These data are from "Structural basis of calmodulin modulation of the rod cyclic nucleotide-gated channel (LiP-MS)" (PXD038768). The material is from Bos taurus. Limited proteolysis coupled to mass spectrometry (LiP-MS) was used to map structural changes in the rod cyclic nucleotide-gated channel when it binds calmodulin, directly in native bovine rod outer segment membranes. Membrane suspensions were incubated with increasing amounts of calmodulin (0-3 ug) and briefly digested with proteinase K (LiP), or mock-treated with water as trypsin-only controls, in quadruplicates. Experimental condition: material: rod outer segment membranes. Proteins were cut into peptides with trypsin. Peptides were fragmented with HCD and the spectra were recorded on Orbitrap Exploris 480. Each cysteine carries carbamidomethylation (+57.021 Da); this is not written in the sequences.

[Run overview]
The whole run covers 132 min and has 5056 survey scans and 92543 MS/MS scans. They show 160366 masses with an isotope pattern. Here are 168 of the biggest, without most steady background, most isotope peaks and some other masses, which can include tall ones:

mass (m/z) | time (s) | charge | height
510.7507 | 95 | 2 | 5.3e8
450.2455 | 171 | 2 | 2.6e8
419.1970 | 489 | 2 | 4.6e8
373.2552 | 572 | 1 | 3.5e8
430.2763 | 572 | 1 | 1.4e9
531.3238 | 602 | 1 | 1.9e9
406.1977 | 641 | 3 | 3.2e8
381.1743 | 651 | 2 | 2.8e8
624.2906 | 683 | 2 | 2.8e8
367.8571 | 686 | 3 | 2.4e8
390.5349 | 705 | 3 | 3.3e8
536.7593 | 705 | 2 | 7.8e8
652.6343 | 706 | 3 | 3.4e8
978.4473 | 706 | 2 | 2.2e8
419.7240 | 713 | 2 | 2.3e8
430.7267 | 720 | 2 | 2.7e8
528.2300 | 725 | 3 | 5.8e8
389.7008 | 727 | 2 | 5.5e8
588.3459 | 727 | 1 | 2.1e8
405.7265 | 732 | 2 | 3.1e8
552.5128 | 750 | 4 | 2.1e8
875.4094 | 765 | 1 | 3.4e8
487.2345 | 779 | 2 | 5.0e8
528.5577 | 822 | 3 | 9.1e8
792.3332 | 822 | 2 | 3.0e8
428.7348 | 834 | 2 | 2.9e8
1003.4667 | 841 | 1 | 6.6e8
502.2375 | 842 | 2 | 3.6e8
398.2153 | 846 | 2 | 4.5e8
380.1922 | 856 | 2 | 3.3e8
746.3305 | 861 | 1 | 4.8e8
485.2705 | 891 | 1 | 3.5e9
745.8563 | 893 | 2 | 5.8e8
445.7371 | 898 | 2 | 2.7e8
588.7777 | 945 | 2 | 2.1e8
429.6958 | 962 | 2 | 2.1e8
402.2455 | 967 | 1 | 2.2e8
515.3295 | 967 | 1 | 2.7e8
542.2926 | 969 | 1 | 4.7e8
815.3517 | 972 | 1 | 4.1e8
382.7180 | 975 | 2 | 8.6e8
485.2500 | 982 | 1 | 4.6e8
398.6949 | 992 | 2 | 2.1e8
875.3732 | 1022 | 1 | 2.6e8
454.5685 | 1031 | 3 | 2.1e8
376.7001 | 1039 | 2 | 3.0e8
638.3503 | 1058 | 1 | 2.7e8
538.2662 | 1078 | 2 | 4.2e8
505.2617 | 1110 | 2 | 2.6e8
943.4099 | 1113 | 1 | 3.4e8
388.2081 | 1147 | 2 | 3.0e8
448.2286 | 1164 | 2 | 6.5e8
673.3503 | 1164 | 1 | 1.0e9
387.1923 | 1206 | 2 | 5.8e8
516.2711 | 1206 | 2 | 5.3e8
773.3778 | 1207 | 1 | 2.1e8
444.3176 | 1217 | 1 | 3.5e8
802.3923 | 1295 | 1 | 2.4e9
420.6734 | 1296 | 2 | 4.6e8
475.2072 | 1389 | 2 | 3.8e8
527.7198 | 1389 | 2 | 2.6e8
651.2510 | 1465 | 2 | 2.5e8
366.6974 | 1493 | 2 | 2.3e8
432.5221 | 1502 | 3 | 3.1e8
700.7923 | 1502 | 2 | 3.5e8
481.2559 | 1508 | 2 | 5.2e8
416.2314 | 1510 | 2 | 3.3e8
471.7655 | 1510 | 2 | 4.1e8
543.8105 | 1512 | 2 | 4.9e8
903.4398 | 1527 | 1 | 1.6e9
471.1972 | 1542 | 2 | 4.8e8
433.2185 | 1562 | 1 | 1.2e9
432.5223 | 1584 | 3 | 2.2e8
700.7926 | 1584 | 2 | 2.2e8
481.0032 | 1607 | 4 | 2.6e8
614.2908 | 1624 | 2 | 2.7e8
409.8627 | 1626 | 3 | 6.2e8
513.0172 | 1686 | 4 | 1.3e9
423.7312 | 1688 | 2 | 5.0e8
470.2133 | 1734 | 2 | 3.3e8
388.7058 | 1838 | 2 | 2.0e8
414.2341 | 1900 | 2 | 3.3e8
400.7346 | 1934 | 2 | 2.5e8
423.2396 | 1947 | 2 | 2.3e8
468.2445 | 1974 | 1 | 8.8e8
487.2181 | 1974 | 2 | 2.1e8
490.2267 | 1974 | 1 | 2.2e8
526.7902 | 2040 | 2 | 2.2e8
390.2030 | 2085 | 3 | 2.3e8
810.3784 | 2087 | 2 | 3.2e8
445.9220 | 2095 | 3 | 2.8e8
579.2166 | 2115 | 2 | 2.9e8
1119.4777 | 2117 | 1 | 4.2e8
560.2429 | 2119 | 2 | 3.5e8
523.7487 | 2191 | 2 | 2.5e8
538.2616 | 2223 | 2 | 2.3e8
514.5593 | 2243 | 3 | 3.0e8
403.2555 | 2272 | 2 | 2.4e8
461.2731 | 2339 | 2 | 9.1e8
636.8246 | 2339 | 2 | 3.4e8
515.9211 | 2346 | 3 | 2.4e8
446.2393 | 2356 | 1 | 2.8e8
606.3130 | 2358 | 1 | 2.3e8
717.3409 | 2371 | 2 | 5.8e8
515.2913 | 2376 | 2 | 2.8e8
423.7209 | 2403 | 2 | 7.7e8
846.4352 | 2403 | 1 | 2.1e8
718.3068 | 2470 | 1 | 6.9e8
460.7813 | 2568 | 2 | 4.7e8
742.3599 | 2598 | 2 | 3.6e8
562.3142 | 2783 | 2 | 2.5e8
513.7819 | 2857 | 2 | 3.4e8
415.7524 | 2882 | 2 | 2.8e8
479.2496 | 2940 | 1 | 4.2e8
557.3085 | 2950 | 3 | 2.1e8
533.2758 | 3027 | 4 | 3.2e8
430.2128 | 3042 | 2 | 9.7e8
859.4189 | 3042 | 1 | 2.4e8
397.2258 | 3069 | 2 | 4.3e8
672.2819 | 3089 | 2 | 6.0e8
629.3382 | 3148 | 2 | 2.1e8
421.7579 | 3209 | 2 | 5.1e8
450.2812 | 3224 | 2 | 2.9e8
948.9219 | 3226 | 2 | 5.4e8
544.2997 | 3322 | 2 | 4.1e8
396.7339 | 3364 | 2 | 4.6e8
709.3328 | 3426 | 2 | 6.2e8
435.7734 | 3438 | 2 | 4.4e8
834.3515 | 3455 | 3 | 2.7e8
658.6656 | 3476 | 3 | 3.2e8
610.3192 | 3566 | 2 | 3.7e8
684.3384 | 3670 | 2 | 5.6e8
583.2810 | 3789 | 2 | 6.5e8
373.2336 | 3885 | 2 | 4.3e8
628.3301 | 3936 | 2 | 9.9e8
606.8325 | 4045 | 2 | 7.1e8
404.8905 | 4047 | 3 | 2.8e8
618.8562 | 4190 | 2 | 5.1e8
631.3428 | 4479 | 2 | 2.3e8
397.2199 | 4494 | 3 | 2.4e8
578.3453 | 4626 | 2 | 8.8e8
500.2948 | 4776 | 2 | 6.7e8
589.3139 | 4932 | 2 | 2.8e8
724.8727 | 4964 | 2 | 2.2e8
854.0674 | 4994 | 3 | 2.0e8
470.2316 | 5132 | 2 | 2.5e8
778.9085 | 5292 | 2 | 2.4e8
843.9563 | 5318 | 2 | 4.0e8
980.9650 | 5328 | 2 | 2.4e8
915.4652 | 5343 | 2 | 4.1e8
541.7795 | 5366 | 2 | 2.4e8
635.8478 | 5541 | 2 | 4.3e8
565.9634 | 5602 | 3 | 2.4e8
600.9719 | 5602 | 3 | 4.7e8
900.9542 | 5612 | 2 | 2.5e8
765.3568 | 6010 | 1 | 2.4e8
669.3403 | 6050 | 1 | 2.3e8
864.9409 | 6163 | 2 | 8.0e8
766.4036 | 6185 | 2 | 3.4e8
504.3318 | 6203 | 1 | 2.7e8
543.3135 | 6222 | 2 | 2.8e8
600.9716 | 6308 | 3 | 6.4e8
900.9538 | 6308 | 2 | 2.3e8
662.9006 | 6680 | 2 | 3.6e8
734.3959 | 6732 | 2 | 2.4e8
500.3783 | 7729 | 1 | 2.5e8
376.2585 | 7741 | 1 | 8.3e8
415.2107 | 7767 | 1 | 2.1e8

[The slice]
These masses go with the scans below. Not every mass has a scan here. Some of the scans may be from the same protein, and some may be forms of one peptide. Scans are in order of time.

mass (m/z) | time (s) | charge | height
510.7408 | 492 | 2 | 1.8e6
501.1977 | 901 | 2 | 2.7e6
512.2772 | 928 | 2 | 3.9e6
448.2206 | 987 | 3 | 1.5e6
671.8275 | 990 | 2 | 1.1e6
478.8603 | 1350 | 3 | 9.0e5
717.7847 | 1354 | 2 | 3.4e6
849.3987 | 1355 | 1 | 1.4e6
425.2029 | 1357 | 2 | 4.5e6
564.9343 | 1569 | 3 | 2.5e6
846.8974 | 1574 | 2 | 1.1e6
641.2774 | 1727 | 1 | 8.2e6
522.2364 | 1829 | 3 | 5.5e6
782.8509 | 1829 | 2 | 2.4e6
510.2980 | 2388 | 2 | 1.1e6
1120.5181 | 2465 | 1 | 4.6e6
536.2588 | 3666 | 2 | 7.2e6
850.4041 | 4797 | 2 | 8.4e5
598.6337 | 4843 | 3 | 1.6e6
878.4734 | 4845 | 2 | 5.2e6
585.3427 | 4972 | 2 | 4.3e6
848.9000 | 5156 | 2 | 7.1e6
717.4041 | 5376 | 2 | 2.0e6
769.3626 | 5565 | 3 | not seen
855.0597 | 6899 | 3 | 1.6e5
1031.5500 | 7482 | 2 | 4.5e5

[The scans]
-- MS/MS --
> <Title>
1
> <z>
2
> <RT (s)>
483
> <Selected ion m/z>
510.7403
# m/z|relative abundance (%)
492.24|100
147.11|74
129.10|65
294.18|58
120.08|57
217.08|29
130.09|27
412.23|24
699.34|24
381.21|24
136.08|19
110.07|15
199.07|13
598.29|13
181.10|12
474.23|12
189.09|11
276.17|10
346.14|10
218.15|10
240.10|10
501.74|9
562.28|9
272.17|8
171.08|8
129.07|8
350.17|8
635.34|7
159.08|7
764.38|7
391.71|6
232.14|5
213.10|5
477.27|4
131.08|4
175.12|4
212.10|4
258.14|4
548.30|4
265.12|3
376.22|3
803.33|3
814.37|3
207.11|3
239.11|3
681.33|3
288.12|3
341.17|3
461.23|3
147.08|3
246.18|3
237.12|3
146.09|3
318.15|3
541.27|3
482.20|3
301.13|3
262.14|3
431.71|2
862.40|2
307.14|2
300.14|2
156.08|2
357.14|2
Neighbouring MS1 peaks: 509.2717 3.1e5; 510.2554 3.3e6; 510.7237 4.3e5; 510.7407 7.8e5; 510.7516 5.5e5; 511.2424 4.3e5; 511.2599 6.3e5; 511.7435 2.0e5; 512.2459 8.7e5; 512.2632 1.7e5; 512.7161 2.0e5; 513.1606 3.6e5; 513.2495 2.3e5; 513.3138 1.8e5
Peak assignments: y_1+ +K at 147.11 | y_2+ +A at 218.15 | y_4+ +NE at 461.23 | y_5+ +T at 562.28 | y_6+ +H at 699.34 | y_6++ at 350.17 | y_7+ +Y at 862.40 | y_7++ at 431.71 | b_2+ +GT at 159.08 | b_7+ at 803.33 | y_1-H2O+ at 129.10 | y_1-NH3+ at 130.09 | y_6-H2O+ at 681.33 | y_6-H2O++ at 341.17 | a_2+ at 131.08 | int HTNE at 482.20 | Imm-H at 110.07 | Imm-Y at 136.08
Top candidate: GTYHTNEAK (very strong, 99%)
Protein: Contactin associated protein 2 (CNTNAP2, A0A3Q1MPR3)

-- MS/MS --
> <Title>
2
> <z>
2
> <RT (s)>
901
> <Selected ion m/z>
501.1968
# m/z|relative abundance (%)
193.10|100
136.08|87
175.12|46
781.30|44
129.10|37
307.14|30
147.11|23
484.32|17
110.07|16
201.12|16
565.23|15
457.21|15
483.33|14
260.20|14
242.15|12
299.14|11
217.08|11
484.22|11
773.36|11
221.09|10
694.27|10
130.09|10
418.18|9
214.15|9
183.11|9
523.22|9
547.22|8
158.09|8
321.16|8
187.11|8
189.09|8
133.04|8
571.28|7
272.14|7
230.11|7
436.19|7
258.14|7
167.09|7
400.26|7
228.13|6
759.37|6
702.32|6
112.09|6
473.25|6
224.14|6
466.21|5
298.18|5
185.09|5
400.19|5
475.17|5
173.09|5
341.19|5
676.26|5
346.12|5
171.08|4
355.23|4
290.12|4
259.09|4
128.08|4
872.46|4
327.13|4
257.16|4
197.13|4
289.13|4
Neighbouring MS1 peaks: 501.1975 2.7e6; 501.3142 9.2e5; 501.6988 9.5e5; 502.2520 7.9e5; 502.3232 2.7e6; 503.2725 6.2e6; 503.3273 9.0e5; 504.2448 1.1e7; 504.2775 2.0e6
Peak assignments: y_1+ +K at 147.11 | y_2+ +C at 307.14 | y_3+ +E at 436.19 | y_4+ +E at 565.23 | y_5+ +E at 694.27 | y_6+ +S at 781.30 | b_2+ +GY at 221.09 | y_1-H2O+ at 129.10 | y_1-NH3+ at 130.09 | y_2-H2O+ at 289.13 | y_3-H2O+ at 418.18 | y_4-H2O+ at 547.22 | y_5-H2O+ at 676.26 | b_3-H2O+ at 290.12 | a_2+ at 193.10 | int SE-CO at 189.09 | int SE at 217.08 | int EE at 259.09 | int SEE at 346.12 | int SEEE at 475.17 | Imm-C(cam) at 133.04 | Imm-Y at 136.08
Top candidate: GYSEEECK (very strong, 99%)
Protein: Guanine nucleotide-binding protein G(i) subunit alpha-1 (GNAI1, P63097)

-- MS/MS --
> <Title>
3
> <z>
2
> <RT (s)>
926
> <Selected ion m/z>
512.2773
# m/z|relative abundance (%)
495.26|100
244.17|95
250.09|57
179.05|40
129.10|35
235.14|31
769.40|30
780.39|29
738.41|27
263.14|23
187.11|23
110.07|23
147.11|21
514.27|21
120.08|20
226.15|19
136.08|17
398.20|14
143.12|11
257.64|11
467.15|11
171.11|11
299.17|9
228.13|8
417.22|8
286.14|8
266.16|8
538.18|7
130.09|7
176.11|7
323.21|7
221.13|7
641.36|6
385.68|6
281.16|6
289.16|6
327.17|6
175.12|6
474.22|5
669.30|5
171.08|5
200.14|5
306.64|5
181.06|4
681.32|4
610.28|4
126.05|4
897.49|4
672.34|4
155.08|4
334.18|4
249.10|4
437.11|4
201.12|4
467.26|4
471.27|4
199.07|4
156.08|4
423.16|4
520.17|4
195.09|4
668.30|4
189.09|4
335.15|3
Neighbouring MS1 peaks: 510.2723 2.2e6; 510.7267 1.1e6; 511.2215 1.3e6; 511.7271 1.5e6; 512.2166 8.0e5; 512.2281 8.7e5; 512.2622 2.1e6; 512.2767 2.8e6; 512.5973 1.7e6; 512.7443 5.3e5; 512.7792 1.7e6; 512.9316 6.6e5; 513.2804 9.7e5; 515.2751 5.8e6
Peak assignments: y_1+ +K at 147.11 | y_2+ +P at 244.17 | y_6+ at 641.36 | y_7+ +P at 738.41 | b_2+ +VA at 171.11 | b_3+ +D at 286.14 | b_8+ at 780.39 | y_1-H2O+ at 129.10 | y_1-NH3+ at 130.09 | y_2-H2O+ at 226.15 | y_4-H2O+ at 398.20 | a_2+ at 143.12 | int PPK at 323.21 | int PPKGD at 495.26
Top candidate: VADPPKGDPK (very strong, 99%)
Protein: Neutral amino acid transporter B(0) (SLC1A5, Q95JC7)

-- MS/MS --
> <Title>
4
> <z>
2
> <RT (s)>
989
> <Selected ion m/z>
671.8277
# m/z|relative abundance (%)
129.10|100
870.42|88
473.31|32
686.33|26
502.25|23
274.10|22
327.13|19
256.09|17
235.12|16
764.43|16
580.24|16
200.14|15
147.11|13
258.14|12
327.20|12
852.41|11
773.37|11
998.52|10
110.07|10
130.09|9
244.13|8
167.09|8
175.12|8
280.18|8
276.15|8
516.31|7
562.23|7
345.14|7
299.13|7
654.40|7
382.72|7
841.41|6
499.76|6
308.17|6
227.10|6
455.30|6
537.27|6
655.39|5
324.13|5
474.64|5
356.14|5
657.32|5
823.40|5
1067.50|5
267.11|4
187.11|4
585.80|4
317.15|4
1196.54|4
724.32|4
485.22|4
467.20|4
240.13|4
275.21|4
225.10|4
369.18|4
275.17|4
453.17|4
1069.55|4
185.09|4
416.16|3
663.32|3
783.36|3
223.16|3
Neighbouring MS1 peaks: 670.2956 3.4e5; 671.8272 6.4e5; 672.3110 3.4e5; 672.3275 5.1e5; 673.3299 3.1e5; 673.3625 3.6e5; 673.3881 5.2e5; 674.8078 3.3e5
Peak assignments: y_1+ +K at 147.11 | y_2+ +E at 276.15 | y_4+ +PE at 502.25 | y_6+ +PS at 686.33 | y_7+ +S at 773.37 | y_8+ +P at 870.42 | y_9+ +K at 998.52 | y_9++ at 499.76 | y_10+ +A at 1069.55 | y_11++ +T at 585.80 | b_3+ +GDT at 274.10 | b_4+ +A at 345.14 | b_7+ +KPS at 657.32 | b_9+ +PS at 841.41 | b_11+ +PE at 1067.50 | b_12+ +E at 1196.54 | y_1-H2O+ at 129.10 | y_1-NH3+ at 130.09 | y_2-H2O+ at 258.14 | y_8-H2O+ at 852.41 | b_3-H2O+ at 256.09 | b_4-H2O+ at 327.13 | b_8-NH3++ at 369.18 | b_9-H2O+ at 823.40 | a_4+ at 317.15 | parent-NH3++ at 663.32 | int PS at 185.09 | int AK at 200.14 | int PE at 227.10 | int PEE at 356.14
Top candidate: GDTAKPSPSPEEK (very strong, 99%)
Protein: DnaJ heat shock protein family (Hsp40) member B2 (DNAJB2, F6RC82)

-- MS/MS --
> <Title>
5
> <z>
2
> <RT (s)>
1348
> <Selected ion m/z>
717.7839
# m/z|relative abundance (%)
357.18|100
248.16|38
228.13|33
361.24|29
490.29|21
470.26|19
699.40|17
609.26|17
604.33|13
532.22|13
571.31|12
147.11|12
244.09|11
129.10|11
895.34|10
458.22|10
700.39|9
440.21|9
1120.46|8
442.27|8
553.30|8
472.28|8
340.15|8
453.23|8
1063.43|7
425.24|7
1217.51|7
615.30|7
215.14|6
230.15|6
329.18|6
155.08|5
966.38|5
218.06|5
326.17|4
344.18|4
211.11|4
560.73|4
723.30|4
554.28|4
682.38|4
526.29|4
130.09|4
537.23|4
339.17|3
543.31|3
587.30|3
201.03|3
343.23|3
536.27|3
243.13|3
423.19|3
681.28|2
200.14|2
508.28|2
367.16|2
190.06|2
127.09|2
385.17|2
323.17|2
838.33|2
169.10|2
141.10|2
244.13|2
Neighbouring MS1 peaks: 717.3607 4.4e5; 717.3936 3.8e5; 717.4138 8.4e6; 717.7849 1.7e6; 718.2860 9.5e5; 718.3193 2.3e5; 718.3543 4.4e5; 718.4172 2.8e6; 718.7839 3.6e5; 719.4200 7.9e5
Peak assignments: y_1+ +K at 147.11 | y_4+ +TCE at 537.23 | y_6+ +AD at 723.30 | y_7+ +D at 838.33 | y_8+ +G at 895.34 | y_9+ +A at 966.38 | y_10+ +P at 1063.43 | y_10++ at 532.22 | y_11+ +G at 1120.46 | y_11++ at 560.73 | y_12+ +P at 1217.51 | y_12++ at 609.26 | b_2+ +GC at 218.06 | y_1-H2O+ at 129.10 | y_1-NH3+ at 130.09 | a_2+ at 190.06
Top candidate: GCPGPAGDADTCEK (very strong, 99%)
Protein: Neutral amino acid transporter B(0) (SLC1A5, Q95JC7)

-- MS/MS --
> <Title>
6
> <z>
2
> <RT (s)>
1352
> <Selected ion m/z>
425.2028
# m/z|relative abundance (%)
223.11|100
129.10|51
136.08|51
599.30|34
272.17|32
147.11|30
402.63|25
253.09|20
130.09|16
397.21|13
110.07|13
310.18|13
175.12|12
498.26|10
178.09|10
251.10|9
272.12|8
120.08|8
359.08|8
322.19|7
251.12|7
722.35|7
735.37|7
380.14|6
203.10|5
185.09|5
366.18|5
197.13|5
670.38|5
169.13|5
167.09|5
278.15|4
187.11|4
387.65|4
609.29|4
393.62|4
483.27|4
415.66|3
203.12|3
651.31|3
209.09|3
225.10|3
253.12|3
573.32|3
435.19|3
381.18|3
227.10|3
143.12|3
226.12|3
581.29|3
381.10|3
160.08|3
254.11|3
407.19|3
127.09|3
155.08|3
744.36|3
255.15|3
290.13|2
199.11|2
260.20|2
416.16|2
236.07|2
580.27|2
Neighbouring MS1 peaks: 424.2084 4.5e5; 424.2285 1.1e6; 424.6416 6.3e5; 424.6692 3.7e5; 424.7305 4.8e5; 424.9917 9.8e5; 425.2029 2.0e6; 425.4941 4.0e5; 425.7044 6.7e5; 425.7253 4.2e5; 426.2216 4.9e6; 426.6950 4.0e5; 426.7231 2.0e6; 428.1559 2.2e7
Peak assignments: y_1+ +K at 147.11 | y_2+ +Y at 310.18 | y_3+ +S at 397.21 | y_4+ +T at 498.26 | y_5+ +T at 599.30 | b_2+ +SY at 251.10 | y_1-H2O+ at 129.10 | y_1-NH3+ at 130.09 | y_5-H2O+ at 581.29 | y_6-H2O+ at 744.36 | b_4-H2O+ at 435.19 | a_2+ at 223.11 | int TT-H2O at 185.09 | int TT at 203.10 | int TTS-H2O at 272.12 | int TTS at 290.13 | Imm-Y at 136.08
Top candidate: SYTTSYK (very strong, 98%)
Protein: Neutral amino acid transporter B(0) (SLC1A5, Q95JC7)

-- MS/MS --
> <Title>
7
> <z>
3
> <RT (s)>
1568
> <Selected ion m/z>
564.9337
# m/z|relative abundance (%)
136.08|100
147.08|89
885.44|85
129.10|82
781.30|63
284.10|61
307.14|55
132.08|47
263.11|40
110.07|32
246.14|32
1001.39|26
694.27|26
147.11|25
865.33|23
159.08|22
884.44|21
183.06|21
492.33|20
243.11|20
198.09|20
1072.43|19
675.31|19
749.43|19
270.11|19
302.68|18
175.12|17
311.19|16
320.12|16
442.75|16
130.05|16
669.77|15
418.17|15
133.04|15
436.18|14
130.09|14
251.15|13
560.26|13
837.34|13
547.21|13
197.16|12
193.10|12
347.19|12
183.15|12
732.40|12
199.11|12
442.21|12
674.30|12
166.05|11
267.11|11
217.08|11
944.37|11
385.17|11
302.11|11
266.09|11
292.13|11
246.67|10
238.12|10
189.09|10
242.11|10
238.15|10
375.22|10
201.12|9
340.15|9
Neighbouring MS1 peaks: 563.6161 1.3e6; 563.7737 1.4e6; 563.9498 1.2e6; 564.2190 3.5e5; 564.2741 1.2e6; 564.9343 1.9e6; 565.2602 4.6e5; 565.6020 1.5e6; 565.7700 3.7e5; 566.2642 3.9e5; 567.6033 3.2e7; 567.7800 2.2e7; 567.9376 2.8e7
Against scan 2, the neutral mass is about 691.40 Da heavier. Recurring here: scan 2's y_1+, y_2+, y_3+, y_5+ and y_6+.
Peak assignments: y_1+ +K at 147.11 | y_2+ +C at 307.14 | y_3+ +E at 436.18 | y_5+ +EE at 694.27 | y_6+ +S at 781.30 | y_7+ +Y at 944.37 | y_8+ +G at 1001.39 | y_9+ +A at 1072.43 | y_11++ +HE at 669.77 | b_4+ at 492.33 | b_4++ at 246.67 | b_5++ +E at 311.19 | b_7+ +AG at 749.43 | b_7++ at 375.22 | y_1-H2O+ at 129.10 | y_1-NH3+ at 130.09 | y_3-H2O+ at 418.17 | y_4-H2O+ at 547.21 | b_4-NH3++ at 238.15 | b_5-NH3++ at 302.68 | b_7-NH3+ at 732.40 | int AGY at 292.13 | Imm-H at 110.07 | Imm-C(cam) at 133.04 | Imm-Y at 136.08
Top candidate: KIIHEAGYSEEECK (very strong, 99%)
Protein: Guanine nucleotide-binding protein G(i) subunit alpha-1 (GNAI1, P63097)

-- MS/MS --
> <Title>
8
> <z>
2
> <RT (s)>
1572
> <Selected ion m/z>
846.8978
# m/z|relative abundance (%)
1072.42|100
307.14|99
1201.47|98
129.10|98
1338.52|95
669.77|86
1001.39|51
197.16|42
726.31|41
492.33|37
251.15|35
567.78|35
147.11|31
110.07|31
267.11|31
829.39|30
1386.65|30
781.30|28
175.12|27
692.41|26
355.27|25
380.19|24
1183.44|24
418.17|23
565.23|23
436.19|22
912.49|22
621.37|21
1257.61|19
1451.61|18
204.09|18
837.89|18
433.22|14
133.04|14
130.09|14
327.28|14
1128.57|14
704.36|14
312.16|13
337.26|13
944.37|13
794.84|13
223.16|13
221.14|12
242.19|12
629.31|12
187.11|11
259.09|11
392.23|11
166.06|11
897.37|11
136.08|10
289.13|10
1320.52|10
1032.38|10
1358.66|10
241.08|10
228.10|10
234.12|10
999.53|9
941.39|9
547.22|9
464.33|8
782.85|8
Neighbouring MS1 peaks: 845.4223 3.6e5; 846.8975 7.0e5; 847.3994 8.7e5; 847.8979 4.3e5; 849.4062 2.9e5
The same neutral mass as scan 7, at another charge and at about the same time. Recurring here: scan 7's y_1+, y_2+, y_3+, y_6+, y_7+, y_8+, y_9+ and y_11++.
Peak assignments: y_1+ +K at 147.11 | y_2+ +C at 307.14 | y_3+ +E at 436.19 | y_4+ +E at 565.23 | y_6+ +SE at 781.30 | y_7+ +Y at 944.37 | y_8+ +G at 1001.39 | y_9+ +A at 1072.42 | y_10+ +E at 1201.47 | y_11+ +H at 1338.52 | y_11++ at 669.77 | y_12+ +I at 1451.61 | y_12++ at 726.31 | y_13++ +I at 782.85 | b_2+ +KI at 242.19 | b_3+ +I at 355.27 | b_4+ +H at 492.33 | b_5+ +E at 621.37 | b_6+ +A at 692.41 | b_8+ +GY at 912.49 | b_9+ +S at 999.53 | b_10+ +E at 1128.57 | b_11+ +E at 1257.61 | b_11++ at 629.31 | b_12+ +E at 1386.65 | y_1-H2O+ at 129.10 | y_1-NH3+ at 130.09 | y_2-H2O+ at 289.13 | y_3-H2O+ at 418.17 | y_4-H2O+ at 547.22 | y_11-H2O+ at 1320.52 | b_3-H2O+ at 337.26 | a_3+ at 327.28 | a_4+ at 464.33 | a_12+ at 1358.66 | parent-H2O++ at 837.89 | int IH-CO at 223.16 | int EE-H2O at 241.08 | int IH at 251.15 | int EE at 259.09 | int HE at 267.11 | int IHE at 380.19 | Imm-H at 110.07 | Imm-C(cam) at 133.04 | Imm-Y at 136.08
Top candidate: KIIHEAGYSEEECK (very strong, 99%)
Protein: Guanine nucleotide-binding protein G(i) subunit alpha-1 (GNAI1, P63097)

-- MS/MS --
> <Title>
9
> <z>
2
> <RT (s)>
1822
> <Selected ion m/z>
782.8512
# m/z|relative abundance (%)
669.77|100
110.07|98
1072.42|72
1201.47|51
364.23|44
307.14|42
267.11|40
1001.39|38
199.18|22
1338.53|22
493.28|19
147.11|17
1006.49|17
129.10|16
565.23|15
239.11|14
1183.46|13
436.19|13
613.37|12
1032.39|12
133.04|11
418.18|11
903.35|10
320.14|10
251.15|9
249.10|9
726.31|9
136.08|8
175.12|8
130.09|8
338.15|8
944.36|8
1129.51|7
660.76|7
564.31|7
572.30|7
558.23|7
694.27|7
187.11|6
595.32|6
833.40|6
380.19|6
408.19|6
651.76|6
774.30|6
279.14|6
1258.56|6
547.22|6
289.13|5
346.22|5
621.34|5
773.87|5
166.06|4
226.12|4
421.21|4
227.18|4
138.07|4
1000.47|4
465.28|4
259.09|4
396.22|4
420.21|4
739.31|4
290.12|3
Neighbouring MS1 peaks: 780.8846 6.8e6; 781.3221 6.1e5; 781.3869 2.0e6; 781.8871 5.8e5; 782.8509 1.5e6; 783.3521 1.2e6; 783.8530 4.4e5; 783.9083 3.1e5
Compared with scan 7, this peptide measures about 128.09 Da lighter. The peaks in common include scan 7's y_1+, y_2+, y_3+, y_5+, y_7+, y_8+, y_9+ and y_11++. Shifted by that mass: scan 7's b_4+ to 364.23 (b_3+ here), b_7+ to 621.34 (b_6+ here).
Peak assignments: y_1+ +K at 147.11 | y_2+ +C at 307.14 | y_3+ +E at 436.19 | y_4+ +E at 565.23 | y_5+ +E at 694.27 | y_7+ +YS at 944.36 | y_8+ +G at 1001.39 | y_9+ +A at 1072.42 | y_10+ +E at 1201.47 | y_11+ +H at 1338.53 | y_11++ at 669.77 | y_12++ +I at 726.31 | b_2+ +II at 227.18 | b_3+ +H at 364.23 | b_4+ +E at 493.28 | b_5+ +A at 564.31 | b_6+ +G at 621.34 | b_9+ +YSE at 1000.47 | b_10+ +E at 1129.51 | b_11+ +E at 1258.56 | y_1-H2O+ at 129.10 | y_1-NH3+ at 130.09 | y_2-H2O+ at 289.13 | y_2-NH3+ at 290.12 | y_3-H2O+ at 418.18 | y_4-H2O+ at 547.22 | y_10-H2O+ at 1183.46 | y_11-H2O++ at 660.76 | b_3-H2O+ at 346.22 | a_2+ at 199.18 | a_4+ at 465.28 | int HE-CO at 239.11 | int HE-H2O at 249.10 | int IH at 251.15 | int EE at 259.09 | int HE at 267.11 | int HEA-H2O at 320.14 | int HEA at 338.15 | int IHE at 380.19 | Imm-H at 110.07 | Imm-C(cam) at 133.04 | Imm-Y at 136.08
Top candidate: IIHEAGYSEEECK (very strong, 99%)
Protein: Guanine nucleotide-binding protein G(i) subunit alpha-1 (GNAI1, P63097)

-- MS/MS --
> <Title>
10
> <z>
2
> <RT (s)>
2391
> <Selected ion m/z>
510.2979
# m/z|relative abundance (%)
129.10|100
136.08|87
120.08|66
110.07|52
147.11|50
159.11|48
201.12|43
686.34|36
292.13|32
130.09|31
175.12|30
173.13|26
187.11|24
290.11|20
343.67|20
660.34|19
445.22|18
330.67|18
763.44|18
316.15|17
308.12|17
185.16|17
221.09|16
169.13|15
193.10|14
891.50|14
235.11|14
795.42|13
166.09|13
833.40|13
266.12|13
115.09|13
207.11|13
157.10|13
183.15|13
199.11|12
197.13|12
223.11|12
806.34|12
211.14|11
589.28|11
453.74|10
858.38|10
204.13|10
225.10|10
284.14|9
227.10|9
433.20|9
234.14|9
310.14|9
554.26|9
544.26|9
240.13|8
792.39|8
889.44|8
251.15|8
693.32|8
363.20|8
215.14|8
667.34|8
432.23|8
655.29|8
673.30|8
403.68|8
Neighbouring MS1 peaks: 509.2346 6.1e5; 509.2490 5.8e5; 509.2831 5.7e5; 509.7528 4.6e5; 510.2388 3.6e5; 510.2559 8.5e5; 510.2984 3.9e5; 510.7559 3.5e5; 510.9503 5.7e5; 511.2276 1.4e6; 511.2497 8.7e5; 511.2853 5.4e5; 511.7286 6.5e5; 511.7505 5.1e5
Peak assignments: y_1+ +K at 147.11 | y_6+ at 763.44 | y_7+ +Q at 891.50 | y_1-H2O+ at 129.10 | y_1-NH3+ at 130.09 | b_2-NH3+ at 240.13 | Imm-F at 120.08
Top candidate: KQVQEFLK (moderate, 65%)
Protein: Protein disulfide-isomerase A4 (PDIA4, Q29RV1), if the peptide is right

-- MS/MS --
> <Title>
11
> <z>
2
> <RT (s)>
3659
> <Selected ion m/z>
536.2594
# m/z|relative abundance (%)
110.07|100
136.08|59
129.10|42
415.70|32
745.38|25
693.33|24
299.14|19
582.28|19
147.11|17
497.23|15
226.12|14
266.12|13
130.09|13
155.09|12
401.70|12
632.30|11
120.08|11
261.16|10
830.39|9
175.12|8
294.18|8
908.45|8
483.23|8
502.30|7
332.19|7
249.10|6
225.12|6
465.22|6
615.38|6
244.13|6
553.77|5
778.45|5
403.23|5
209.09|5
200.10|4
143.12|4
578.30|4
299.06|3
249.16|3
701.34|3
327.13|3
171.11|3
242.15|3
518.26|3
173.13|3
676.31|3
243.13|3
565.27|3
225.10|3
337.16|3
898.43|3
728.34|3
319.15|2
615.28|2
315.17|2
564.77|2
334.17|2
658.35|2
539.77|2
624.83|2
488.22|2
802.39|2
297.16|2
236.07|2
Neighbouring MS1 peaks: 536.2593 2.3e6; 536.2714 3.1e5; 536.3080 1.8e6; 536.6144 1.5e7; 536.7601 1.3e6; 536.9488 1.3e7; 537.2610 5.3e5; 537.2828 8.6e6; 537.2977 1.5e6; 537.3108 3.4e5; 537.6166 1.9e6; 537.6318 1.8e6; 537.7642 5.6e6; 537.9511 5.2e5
Peak assignments: y_1+ +R at 175.12 | y_3+ +LD at 403.23 | y_4+ +D at 518.26 | y_5+ +N at 632.30 | y_6+ +L at 745.38 | y_7+ +Y at 908.45 | b_2+ +YY at 327.13 | y_5-NH3+ at 615.28 | a_2+ at 299.14 | Imm-Y at 136.08
Top candidate: YYLNDLDR (very strong, 99%)
Protein: Guanine nucleotide-binding protein G(i) subunit alpha-1 (GNAI1, P63097) (or a close relative)
Further peaks fit a co-eluting peptide: HQAQIDHYLGLANK/3 at m/z 536.62, with y_1+ at 147.11 | y_2+ at 261.16 | b_2+ at 266.12 | y_3+ at 332.19 | b_3+ at 337.16 | b_4+ at 465.22 | y_5+ at 502.30 | b_5+ at 578.30 | y_6+ at 615.38 | b_6+ at 693.33 | y_7+ at 778.45 | b_7+ at 830.39

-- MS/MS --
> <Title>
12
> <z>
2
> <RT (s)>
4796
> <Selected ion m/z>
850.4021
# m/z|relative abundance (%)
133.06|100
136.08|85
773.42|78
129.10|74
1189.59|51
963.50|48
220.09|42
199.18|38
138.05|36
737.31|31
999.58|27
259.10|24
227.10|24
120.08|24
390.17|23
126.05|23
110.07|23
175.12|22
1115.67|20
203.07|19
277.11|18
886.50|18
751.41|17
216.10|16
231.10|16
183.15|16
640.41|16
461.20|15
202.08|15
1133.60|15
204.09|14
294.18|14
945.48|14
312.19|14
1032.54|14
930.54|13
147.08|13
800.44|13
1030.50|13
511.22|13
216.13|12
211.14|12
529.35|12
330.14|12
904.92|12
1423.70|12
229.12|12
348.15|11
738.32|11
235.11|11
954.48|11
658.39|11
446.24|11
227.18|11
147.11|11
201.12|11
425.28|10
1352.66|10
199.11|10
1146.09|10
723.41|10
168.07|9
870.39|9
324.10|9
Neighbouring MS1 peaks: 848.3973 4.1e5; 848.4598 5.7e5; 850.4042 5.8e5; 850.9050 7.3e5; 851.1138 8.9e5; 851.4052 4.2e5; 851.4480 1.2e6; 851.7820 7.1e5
Peak assignments: y_1+ +N at 133.06 | y_2+ +S at 220.09 | y_3+ +G at 277.11 | y_4+ +A at 348.15 | y_5+ +Y at 511.22 | y_7+ +PE at 737.31 | b_2+ +KS at 216.13 | b_6+ at 640.41 | b_7+ +C at 800.44 | b_8+ +Y at 963.50 | b_10+ +PE at 1189.59 | b_11+ +Y at 1352.66 | b_12+ +A at 1423.70 | y_2-H2O+ at 202.08 | y_2-NH3+ at 203.07 | y_3-H2O+ at 259.10 | y_4-H2O+ at 330.14 | b_2-NH3+ at 199.11 | b_8-H2O+ at 945.48 | int PL-CO at 183.15 | int PL at 211.14 | int AGS at 216.10 | int PE at 227.10 | int YA at 235.11 | int PLT-H2O at 294.18 | int PLT at 312.19 | int CY at 324.10 | int YPE at 390.17 | int PLTI at 425.28 | int PEYA at 461.20 | Imm-Y at 136.08
Top candidate: KSPLTICYPEYAGSN (very strong, 99%)
Protein: Guanine nucleotide-binding protein G(i) subunit alpha-1 (GNAI1, P63097)

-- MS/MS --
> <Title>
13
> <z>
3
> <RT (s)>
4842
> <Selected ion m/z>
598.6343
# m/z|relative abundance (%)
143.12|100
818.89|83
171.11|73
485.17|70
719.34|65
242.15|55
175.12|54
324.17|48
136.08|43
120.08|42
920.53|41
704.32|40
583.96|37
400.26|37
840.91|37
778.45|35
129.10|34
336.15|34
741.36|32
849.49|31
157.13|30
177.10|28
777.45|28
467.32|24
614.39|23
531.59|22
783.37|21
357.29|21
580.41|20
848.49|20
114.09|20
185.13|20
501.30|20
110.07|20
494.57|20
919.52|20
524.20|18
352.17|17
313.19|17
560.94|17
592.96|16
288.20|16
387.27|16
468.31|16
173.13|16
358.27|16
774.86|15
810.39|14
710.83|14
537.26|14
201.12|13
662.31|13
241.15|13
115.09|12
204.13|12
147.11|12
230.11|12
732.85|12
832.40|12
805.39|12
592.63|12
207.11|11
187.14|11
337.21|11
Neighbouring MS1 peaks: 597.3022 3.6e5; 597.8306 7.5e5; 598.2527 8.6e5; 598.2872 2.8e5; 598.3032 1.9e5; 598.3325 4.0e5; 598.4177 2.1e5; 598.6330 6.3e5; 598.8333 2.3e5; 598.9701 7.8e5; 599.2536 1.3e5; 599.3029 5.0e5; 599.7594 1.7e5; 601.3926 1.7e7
Peak assignments: y_1+ +R at 175.12 | y_2+ +L at 288.20 | y_3+ +V at 387.27 | y_12++ at 741.36 | y_12+++ at 494.57 | y_13++ +Q at 805.39 | y_13+++ at 537.26 | y_14++ +A at 840.91 | y_14+++ at 560.94 | b_2+ +IA at 185.13 | b_3+ +Q at 313.19 | y_12-NH3++ at 732.85 | y_14-NH3++ at 832.40 | a_2+ at 157.13 | parent-H2O+++ at 592.63 | parent-NH3+++ at 592.96 | Imm-Y at 136.08
Top candidate: IAQPNYIPTQQDVLR and a calcium ion in place of two protons (+37.947 Da), position not fixed by the fragments (weak, 40%)
Protein: Guanine nucleotide-binding protein G(i) subunit alpha-1 (GNAI1, P63097), if the peptide is right

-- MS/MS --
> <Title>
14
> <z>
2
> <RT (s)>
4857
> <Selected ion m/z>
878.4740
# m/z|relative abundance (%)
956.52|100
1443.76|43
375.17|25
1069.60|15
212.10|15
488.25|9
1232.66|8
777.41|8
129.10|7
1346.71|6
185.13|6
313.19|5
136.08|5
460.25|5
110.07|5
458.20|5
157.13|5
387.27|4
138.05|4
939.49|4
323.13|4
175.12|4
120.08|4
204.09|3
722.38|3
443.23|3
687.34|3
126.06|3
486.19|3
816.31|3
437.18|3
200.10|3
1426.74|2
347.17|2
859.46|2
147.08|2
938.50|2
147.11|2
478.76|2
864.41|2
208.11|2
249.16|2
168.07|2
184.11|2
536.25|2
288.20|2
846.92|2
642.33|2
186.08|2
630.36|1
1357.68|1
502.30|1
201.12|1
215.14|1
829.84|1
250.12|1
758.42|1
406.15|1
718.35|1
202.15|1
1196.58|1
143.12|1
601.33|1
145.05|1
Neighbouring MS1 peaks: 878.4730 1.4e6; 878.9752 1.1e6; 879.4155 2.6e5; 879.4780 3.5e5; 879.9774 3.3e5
Peak assignments: y_1+ +R at 175.12 | y_2+ +L at 288.20 | y_3+ +V at 387.27 | y_4+ +D at 502.30 | y_5+ +Q at 630.36 | y_6+ +Q at 758.42 | y_7+ +T at 859.46 | y_8+ +P at 956.52 | y_8++ at 478.76 | y_9+ +I at 1069.60 | y_10+ +Y at 1232.66 | y_11+ +N at 1346.71 | y_12+ +P at 1443.76 | y_12++ at 722.38 | b_2+ +IA at 185.13 | b_3+ +Q at 313.19 | b_6+ +PNY at 687.34 | y_8-H2O+ at 938.50 | y_8-NH3+ at 939.49 | y_12-NH3+ at 1426.74 | y_13-H2O++ at 777.41 | a_2+ at 157.13 | int PN-CO at 184.11 | int AQ at 200.10 | int PN at 212.10 | int PNY at 375.17 | int PNYI at 488.25 | Imm-Y at 136.08
Top candidate: IAQPNYIPTQQDVLR (very strong, 99%)
Protein: Guanine nucleotide-binding protein G(i) subunit alpha-1 (GNAI1, P63097)

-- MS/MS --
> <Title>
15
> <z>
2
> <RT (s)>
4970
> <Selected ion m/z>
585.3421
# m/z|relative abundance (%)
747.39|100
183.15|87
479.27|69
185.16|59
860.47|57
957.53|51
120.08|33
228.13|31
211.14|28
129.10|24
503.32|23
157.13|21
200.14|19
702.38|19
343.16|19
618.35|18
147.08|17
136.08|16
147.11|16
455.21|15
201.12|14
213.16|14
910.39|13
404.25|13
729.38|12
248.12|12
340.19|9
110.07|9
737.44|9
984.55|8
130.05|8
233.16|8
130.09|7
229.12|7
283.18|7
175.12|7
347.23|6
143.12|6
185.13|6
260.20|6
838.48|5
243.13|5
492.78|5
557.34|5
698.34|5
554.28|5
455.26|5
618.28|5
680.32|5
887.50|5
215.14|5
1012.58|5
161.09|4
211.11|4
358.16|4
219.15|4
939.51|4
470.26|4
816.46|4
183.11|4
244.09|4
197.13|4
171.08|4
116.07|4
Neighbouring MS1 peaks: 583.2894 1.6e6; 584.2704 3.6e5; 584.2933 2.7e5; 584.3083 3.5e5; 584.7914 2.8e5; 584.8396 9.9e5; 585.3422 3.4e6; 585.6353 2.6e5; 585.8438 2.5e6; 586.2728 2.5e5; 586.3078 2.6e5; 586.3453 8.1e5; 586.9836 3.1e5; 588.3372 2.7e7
Peak assignments: y_1+ +K at 147.11 | y_2+ +L at 260.20 | y_3+ +S at 347.23 | y_4+ +G at 404.25 | y_5+ +V at 503.32 | y_6+ +D at 618.35 | y_7+ +E at 747.39 | y_8+ +I at 860.47 | y_9+ +P at 957.53 | y_9++ at 479.27 | b_2+ +LV at 213.16 | y_1-H2O+ at 129.10 | y_1-NH3+ at 130.09 | y_7-H2O+ at 729.38 | y_9-H2O+ at 939.51 | y_9-H2O++ at 470.26 | a_2+ at 185.16 | int SL-H2O at 183.11 | int PI-CO at 183.15 | int VP at 197.13 | int SL at 201.12 | int PI at 211.14 | int IE-CO at 215.14 | int IE at 243.13 | int PIE at 340.19 | int IED at 358.16 | int PIED at 455.21 | int PIEDV at 554.28
Top candidate: LVPIEDVGSLK (very strong, 99%)
Protein: Neutral amino acid transporter B(0) (SLC1A5, Q95JC7)

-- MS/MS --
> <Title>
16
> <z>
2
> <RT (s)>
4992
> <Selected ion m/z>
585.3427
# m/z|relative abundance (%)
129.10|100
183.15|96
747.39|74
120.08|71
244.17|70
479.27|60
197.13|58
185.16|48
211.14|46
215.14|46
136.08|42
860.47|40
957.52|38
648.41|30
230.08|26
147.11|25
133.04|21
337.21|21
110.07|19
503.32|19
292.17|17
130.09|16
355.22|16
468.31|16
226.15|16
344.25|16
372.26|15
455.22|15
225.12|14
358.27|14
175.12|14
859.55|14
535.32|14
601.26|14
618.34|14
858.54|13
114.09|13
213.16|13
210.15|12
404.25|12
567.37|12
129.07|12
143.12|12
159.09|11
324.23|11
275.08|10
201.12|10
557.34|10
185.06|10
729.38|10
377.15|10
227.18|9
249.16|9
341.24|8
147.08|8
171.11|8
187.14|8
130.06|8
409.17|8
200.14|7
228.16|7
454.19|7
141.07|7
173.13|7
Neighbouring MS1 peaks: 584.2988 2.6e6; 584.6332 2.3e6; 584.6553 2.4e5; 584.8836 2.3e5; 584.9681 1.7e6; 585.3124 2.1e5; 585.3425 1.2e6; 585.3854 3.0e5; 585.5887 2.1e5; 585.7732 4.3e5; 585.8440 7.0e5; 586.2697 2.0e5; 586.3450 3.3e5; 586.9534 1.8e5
The same precursor as scan 15 and at about the same time. Shared peaks include that scan's y_1+, y_4+, y_5+, y_6+, y_7+, y_8+, y_9+ and y_9++.
Peak assignments: y_1+ +K at 147.11 | y_4+ +GSL at 404.25 | y_5+ +V at 503.32 | y_6+ +D at 618.34 | y_7+ +E at 747.39 | y_8+ +I at 860.47 | y_9+ +P at 957.52 | y_9++ at 479.27 | b_2+ +LV at 213.16 | y_1-H2O+ at 129.10 | y_1-NH3+ at 130.09 | y_7-H2O+ at 729.38 | a_2+ at 185.16 | int PIED at 455.22
Top candidate: LVPIEDVGSLK (very strong, 99%)
Protein: Neutral amino acid transporter B(0) (SLC1A5, Q95JC7)

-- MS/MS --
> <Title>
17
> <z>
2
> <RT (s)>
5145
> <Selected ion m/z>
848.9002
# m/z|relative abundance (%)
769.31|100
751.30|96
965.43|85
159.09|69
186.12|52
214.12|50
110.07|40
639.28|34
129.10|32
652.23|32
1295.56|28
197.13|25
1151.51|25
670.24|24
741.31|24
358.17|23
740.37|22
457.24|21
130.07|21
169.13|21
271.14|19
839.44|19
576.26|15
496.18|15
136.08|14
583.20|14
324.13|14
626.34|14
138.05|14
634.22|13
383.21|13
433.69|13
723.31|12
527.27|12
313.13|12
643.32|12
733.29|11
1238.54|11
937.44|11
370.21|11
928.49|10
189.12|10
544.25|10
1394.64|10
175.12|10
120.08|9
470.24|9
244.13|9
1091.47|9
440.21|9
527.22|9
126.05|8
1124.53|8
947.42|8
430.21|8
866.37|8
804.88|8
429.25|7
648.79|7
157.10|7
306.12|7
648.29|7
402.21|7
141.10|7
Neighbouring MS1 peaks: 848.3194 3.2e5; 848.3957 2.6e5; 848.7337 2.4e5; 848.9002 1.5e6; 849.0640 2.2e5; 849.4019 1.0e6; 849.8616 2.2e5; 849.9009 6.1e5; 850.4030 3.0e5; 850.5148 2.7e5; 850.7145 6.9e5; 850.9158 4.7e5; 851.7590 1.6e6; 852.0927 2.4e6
Peak assignments: nothing assigned
Top candidate: unknown

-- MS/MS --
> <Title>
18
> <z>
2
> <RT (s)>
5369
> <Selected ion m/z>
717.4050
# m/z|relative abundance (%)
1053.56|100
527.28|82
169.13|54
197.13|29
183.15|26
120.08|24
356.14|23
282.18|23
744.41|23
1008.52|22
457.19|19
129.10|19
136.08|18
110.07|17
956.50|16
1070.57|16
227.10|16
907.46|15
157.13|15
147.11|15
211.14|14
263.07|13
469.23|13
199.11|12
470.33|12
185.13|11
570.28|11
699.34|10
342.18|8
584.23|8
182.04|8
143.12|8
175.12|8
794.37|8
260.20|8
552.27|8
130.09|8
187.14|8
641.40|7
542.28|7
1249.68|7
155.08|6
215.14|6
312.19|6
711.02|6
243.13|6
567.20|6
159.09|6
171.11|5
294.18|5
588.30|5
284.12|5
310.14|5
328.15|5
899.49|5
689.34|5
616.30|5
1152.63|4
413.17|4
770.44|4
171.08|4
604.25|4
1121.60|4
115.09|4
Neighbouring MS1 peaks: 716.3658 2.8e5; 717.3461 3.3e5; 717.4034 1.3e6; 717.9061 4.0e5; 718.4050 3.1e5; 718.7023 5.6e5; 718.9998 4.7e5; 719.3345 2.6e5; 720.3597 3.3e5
Peak assignments: y_1+ +K at 147.11 | y_2+ +L at 260.20 | y_4+ +PL at 470.33 | y_6+ +GN at 641.40 | y_7+ +E at 770.44 | y_8+ +E at 899.49 | y_9+ +G at 956.50 | y_10+ +P at 1053.56 | y_10++ at 527.28 | y_11+ +V at 1152.63 | y_12+ +P at 1249.68 | b_2+ +AL at 185.13 | b_3+ +P at 282.18 | y_1-H2O+ at 129.10 | y_1-NH3+ at 130.09 | a_2+ at 157.13 | int PGE at 284.12 | int PVP at 294.18 | int PGEE at 413.17 | int PGEEGN at 584.23
Top candidate: ALPVPGEEGNPLLK (very strong, 99%)
Protein: Neutral amino acid transporter B(0) (SLC1A5, Q95JC7)

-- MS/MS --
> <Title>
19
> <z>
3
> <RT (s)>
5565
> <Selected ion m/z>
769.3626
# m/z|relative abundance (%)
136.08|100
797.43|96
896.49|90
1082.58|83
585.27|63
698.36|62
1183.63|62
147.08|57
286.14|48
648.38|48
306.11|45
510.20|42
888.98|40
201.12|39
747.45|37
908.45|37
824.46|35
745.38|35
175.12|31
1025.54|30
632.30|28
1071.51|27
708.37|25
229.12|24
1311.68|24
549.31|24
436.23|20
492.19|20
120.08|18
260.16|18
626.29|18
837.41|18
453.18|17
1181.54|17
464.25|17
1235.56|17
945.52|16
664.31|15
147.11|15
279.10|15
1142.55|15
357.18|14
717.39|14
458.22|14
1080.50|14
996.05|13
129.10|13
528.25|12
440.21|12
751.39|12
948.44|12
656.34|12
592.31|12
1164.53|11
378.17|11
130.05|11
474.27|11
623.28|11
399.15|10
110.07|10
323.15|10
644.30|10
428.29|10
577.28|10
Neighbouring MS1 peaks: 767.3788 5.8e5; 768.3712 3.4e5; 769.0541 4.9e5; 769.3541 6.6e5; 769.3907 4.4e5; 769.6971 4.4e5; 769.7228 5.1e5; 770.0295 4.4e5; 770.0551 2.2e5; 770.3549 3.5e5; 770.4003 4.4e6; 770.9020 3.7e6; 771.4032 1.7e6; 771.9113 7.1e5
Relative to scan 11, this peptide measures about 1234.56 Da heavier. Recurring here: scan 11's y_1+, y_5+, y_6+ and y_7+.
Peak assignments: y_1+ +R at 175.12 | y_5+ at 632.30 | y_6+ +L at 745.38 | y_7+ +Y at 908.45 | y_8+ +Y at 1071.51 | y_9+ +A at 1142.55 | b_5+ at 664.31 | b_10+ at 1164.53 | b_11+ +A at 1235.56 | Imm-Y at 136.08
Top candidate: SREYQLNDSAAYYLNDLDR (strong, 90%)
Protein: Guanine nucleotide-binding protein G(i) subunit alpha-1 (GNAI1, P63097)
Further peaks fit a co-eluting peptide: GAHGIIVVYDVTDQESFNNVK/3 at m/z 769.05, with y_1+ at 147.11 | b_4+ at 323.15 | b_5+ at 436.23 | y_4+ at 474.27 | b_6+ at 549.31 | b_7+ at 648.38 | y_6+ at 708.37 | b_8+ at 747.45 | y_7+ at 837.41 | b_10+ at 1025.54 | y_9+ at 1080.50 | y_10+ at 1181.54

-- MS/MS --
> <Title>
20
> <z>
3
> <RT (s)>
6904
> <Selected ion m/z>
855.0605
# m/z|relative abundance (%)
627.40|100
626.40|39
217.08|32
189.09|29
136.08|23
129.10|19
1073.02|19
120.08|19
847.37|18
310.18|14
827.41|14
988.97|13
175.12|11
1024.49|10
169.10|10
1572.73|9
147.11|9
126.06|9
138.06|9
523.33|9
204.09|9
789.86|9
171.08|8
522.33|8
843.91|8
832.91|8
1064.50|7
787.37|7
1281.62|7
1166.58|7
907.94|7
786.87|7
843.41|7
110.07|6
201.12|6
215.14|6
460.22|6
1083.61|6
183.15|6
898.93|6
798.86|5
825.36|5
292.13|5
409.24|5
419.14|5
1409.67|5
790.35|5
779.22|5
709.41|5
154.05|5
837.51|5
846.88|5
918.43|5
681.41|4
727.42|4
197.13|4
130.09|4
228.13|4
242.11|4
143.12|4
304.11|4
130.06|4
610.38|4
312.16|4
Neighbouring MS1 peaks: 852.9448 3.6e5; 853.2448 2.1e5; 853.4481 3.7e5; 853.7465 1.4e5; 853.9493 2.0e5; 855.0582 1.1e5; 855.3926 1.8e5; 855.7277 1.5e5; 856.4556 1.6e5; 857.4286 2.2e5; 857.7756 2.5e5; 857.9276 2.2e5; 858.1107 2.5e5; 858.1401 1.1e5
Peak assignments: y_1+ +K at 147.11 | y_2+ +Y at 310.18 | y_10+ at 1166.58 | y_11+ +D at 1281.62 | y_12+ +Q at 1409.67 | y_13+ +Y at 1572.73 | y_13++ at 786.87 | y_14++ +L at 843.41 | y_16++ +YQ at 988.97 | y_18++ +PA at 1073.02 | b_2+ +SE at 217.08 | b_3+ +S at 304.11 | b_4+ +D at 419.14 | y_1-H2O+ at 129.10 | y_1-NH3+ at 130.09 | y_15-NH3++ at 898.93 | y_18-NH3++ at 1064.50 | a_2+ at 189.09 | int PAYQ at 460.22 | Imm-Y at 136.08 | y_13++ isotope at 787.37 | y_14++ isotope at 843.91
Top candidate: SESDPAYQLYQDAANSLREDYK (very strong, 99%)
Protein: Protein disulfide-isomerase A4 (PDIA4, Q29RV1)

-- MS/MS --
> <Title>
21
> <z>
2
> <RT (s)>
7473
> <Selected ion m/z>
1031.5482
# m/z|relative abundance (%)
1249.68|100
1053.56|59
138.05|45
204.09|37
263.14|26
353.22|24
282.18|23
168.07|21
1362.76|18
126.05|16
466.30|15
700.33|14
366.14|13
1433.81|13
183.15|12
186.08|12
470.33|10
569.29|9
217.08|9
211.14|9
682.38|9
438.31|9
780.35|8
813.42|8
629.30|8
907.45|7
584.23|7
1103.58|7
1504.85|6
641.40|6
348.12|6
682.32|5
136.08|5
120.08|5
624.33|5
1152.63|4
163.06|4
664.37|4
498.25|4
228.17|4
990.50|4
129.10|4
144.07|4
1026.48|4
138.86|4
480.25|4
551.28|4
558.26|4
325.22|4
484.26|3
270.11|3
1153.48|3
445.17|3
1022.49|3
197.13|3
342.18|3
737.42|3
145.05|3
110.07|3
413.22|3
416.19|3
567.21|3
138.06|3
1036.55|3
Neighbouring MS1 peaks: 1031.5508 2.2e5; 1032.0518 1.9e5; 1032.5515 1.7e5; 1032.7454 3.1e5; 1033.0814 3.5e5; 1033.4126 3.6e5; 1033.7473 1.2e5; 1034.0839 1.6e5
Against scan 18, the neutral mass is about 628.29 Da heavier. Recurring here: that scan's y_4+, y_6+, y_10+, y_11+ and y_12+. Moved by the same mass: that scan's b_2+ to 813.42 (b_8+ here).
Peak assignments: y_4+ at 470.33 | y_6+ +GN at 641.40 | y_10+ at 1053.56 | y_11+ +V at 1152.63 | y_12+ +P at 1249.68 | y_13+ +L at 1362.76 | y_14+ +A at 1433.81 | y_15+ +A at 1504.85 | b_2+ +SE at 217.08 | b_3+ +M at 348.12 | b_4+ +P at 445.17 | b_5+ +L at 558.26 | b_6+ +A at 629.30 | b_7+ +A at 700.33 | b_8+ +L at 813.42 | y_1-H2O+ at 129.10 | b_7-H2O+ at 682.32 | int PL-CO at 183.15 | int PV at 197.13 | int PL at 211.14 | int PLA at 282.18 | int MPL at 342.18 | int PLAA at 353.22 | int MPLA at 413.22 | int PLAAL at 466.30 | int PVPGE at 480.25 | int PGEEGN at 584.23
Top candidate: SEMPLAALPVPGEEGNPLLK (very strong, 99%)
Protein: Neutral amino acid transporter B(0) (SLC1A5, Q95JC7)

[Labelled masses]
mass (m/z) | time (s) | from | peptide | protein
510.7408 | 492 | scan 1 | GTYHTNEAK | CNTNAP2
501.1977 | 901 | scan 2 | GYSEEECK | GNAI1
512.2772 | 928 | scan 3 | VADPPKGDPK | SLC1A5
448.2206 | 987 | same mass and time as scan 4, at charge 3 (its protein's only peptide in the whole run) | GDTAKPSPSPEEK | DNAJB2 (rests on one peptide)
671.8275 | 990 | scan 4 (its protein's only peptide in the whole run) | GDTAKPSPSPEEK | DNAJB2 (rests on one peptide)
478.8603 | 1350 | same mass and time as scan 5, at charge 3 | GCPGPAGDADTCEK | SLC1A5
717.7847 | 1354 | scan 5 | GCPGPAGDADTCEK | SLC1A5
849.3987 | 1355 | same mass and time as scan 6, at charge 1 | SYTTSYK | SLC1A5
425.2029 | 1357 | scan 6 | SYTTSYK | SLC1A5
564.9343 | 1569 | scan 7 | KIIHEAGYSEEECK | GNAI1
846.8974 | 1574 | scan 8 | KIIHEAGYSEEECK | GNAI1
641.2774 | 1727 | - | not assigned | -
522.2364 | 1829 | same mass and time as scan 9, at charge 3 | IIHEAGYSEEECK | GNAI1
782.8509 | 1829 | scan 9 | IIHEAGYSEEECK | GNAI1
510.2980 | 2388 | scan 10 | KQVQEFLK (uncertain) | PDIA4, if the peptide is right
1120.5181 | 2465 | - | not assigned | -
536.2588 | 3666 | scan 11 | YYLNDLDR | GNAI1 (or a close relative)
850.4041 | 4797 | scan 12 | KSPLTICYPEYAGSN | GNAI1
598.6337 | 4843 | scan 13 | IAQPNYIPTQQDVLR and a calcium ion in place of two protons (+37.947 Da), position not fixed by the fragments (only a guess) | GNAI1, if the peptide is right
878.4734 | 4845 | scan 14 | IAQPNYIPTQQDVLR | GNAI1
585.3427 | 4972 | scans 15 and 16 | LVPIEDVGSLK | SLC1A5
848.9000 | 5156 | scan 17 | not assigned | -
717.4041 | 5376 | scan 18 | ALPVPGEEGNPLLK | SLC1A5
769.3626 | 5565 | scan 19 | SREYQLNDSAAYYLNDLDR | GNAI1
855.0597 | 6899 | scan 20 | SESDPAYQLYQDAANSLREDYK | PDIA4
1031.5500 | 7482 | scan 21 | SEMPLAALPVPGEEGNPLLK | SLC1A5

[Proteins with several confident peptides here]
- Scans 2, 7, 8, 9, 11, 12, 14 and 19: 7 peptides of Guanine nucleotide-binding protein G(i) subunit alpha-1 (GNAI1, P63097). These scans cover residues 54-67, 143-176 and 280-294 of its 354 residues. 1 of the peptides could also come from a close relative. Scan 13 may belong here too.
- Scans 3, 5, 6, 15, 16, 18 and 21: 6 peptides of Neutral amino acid transporter B(0) (SLC1A5, Q95JC7). These scans cover residues 2-11, 26-36, 202-208 and 502-535 of its 539 residues.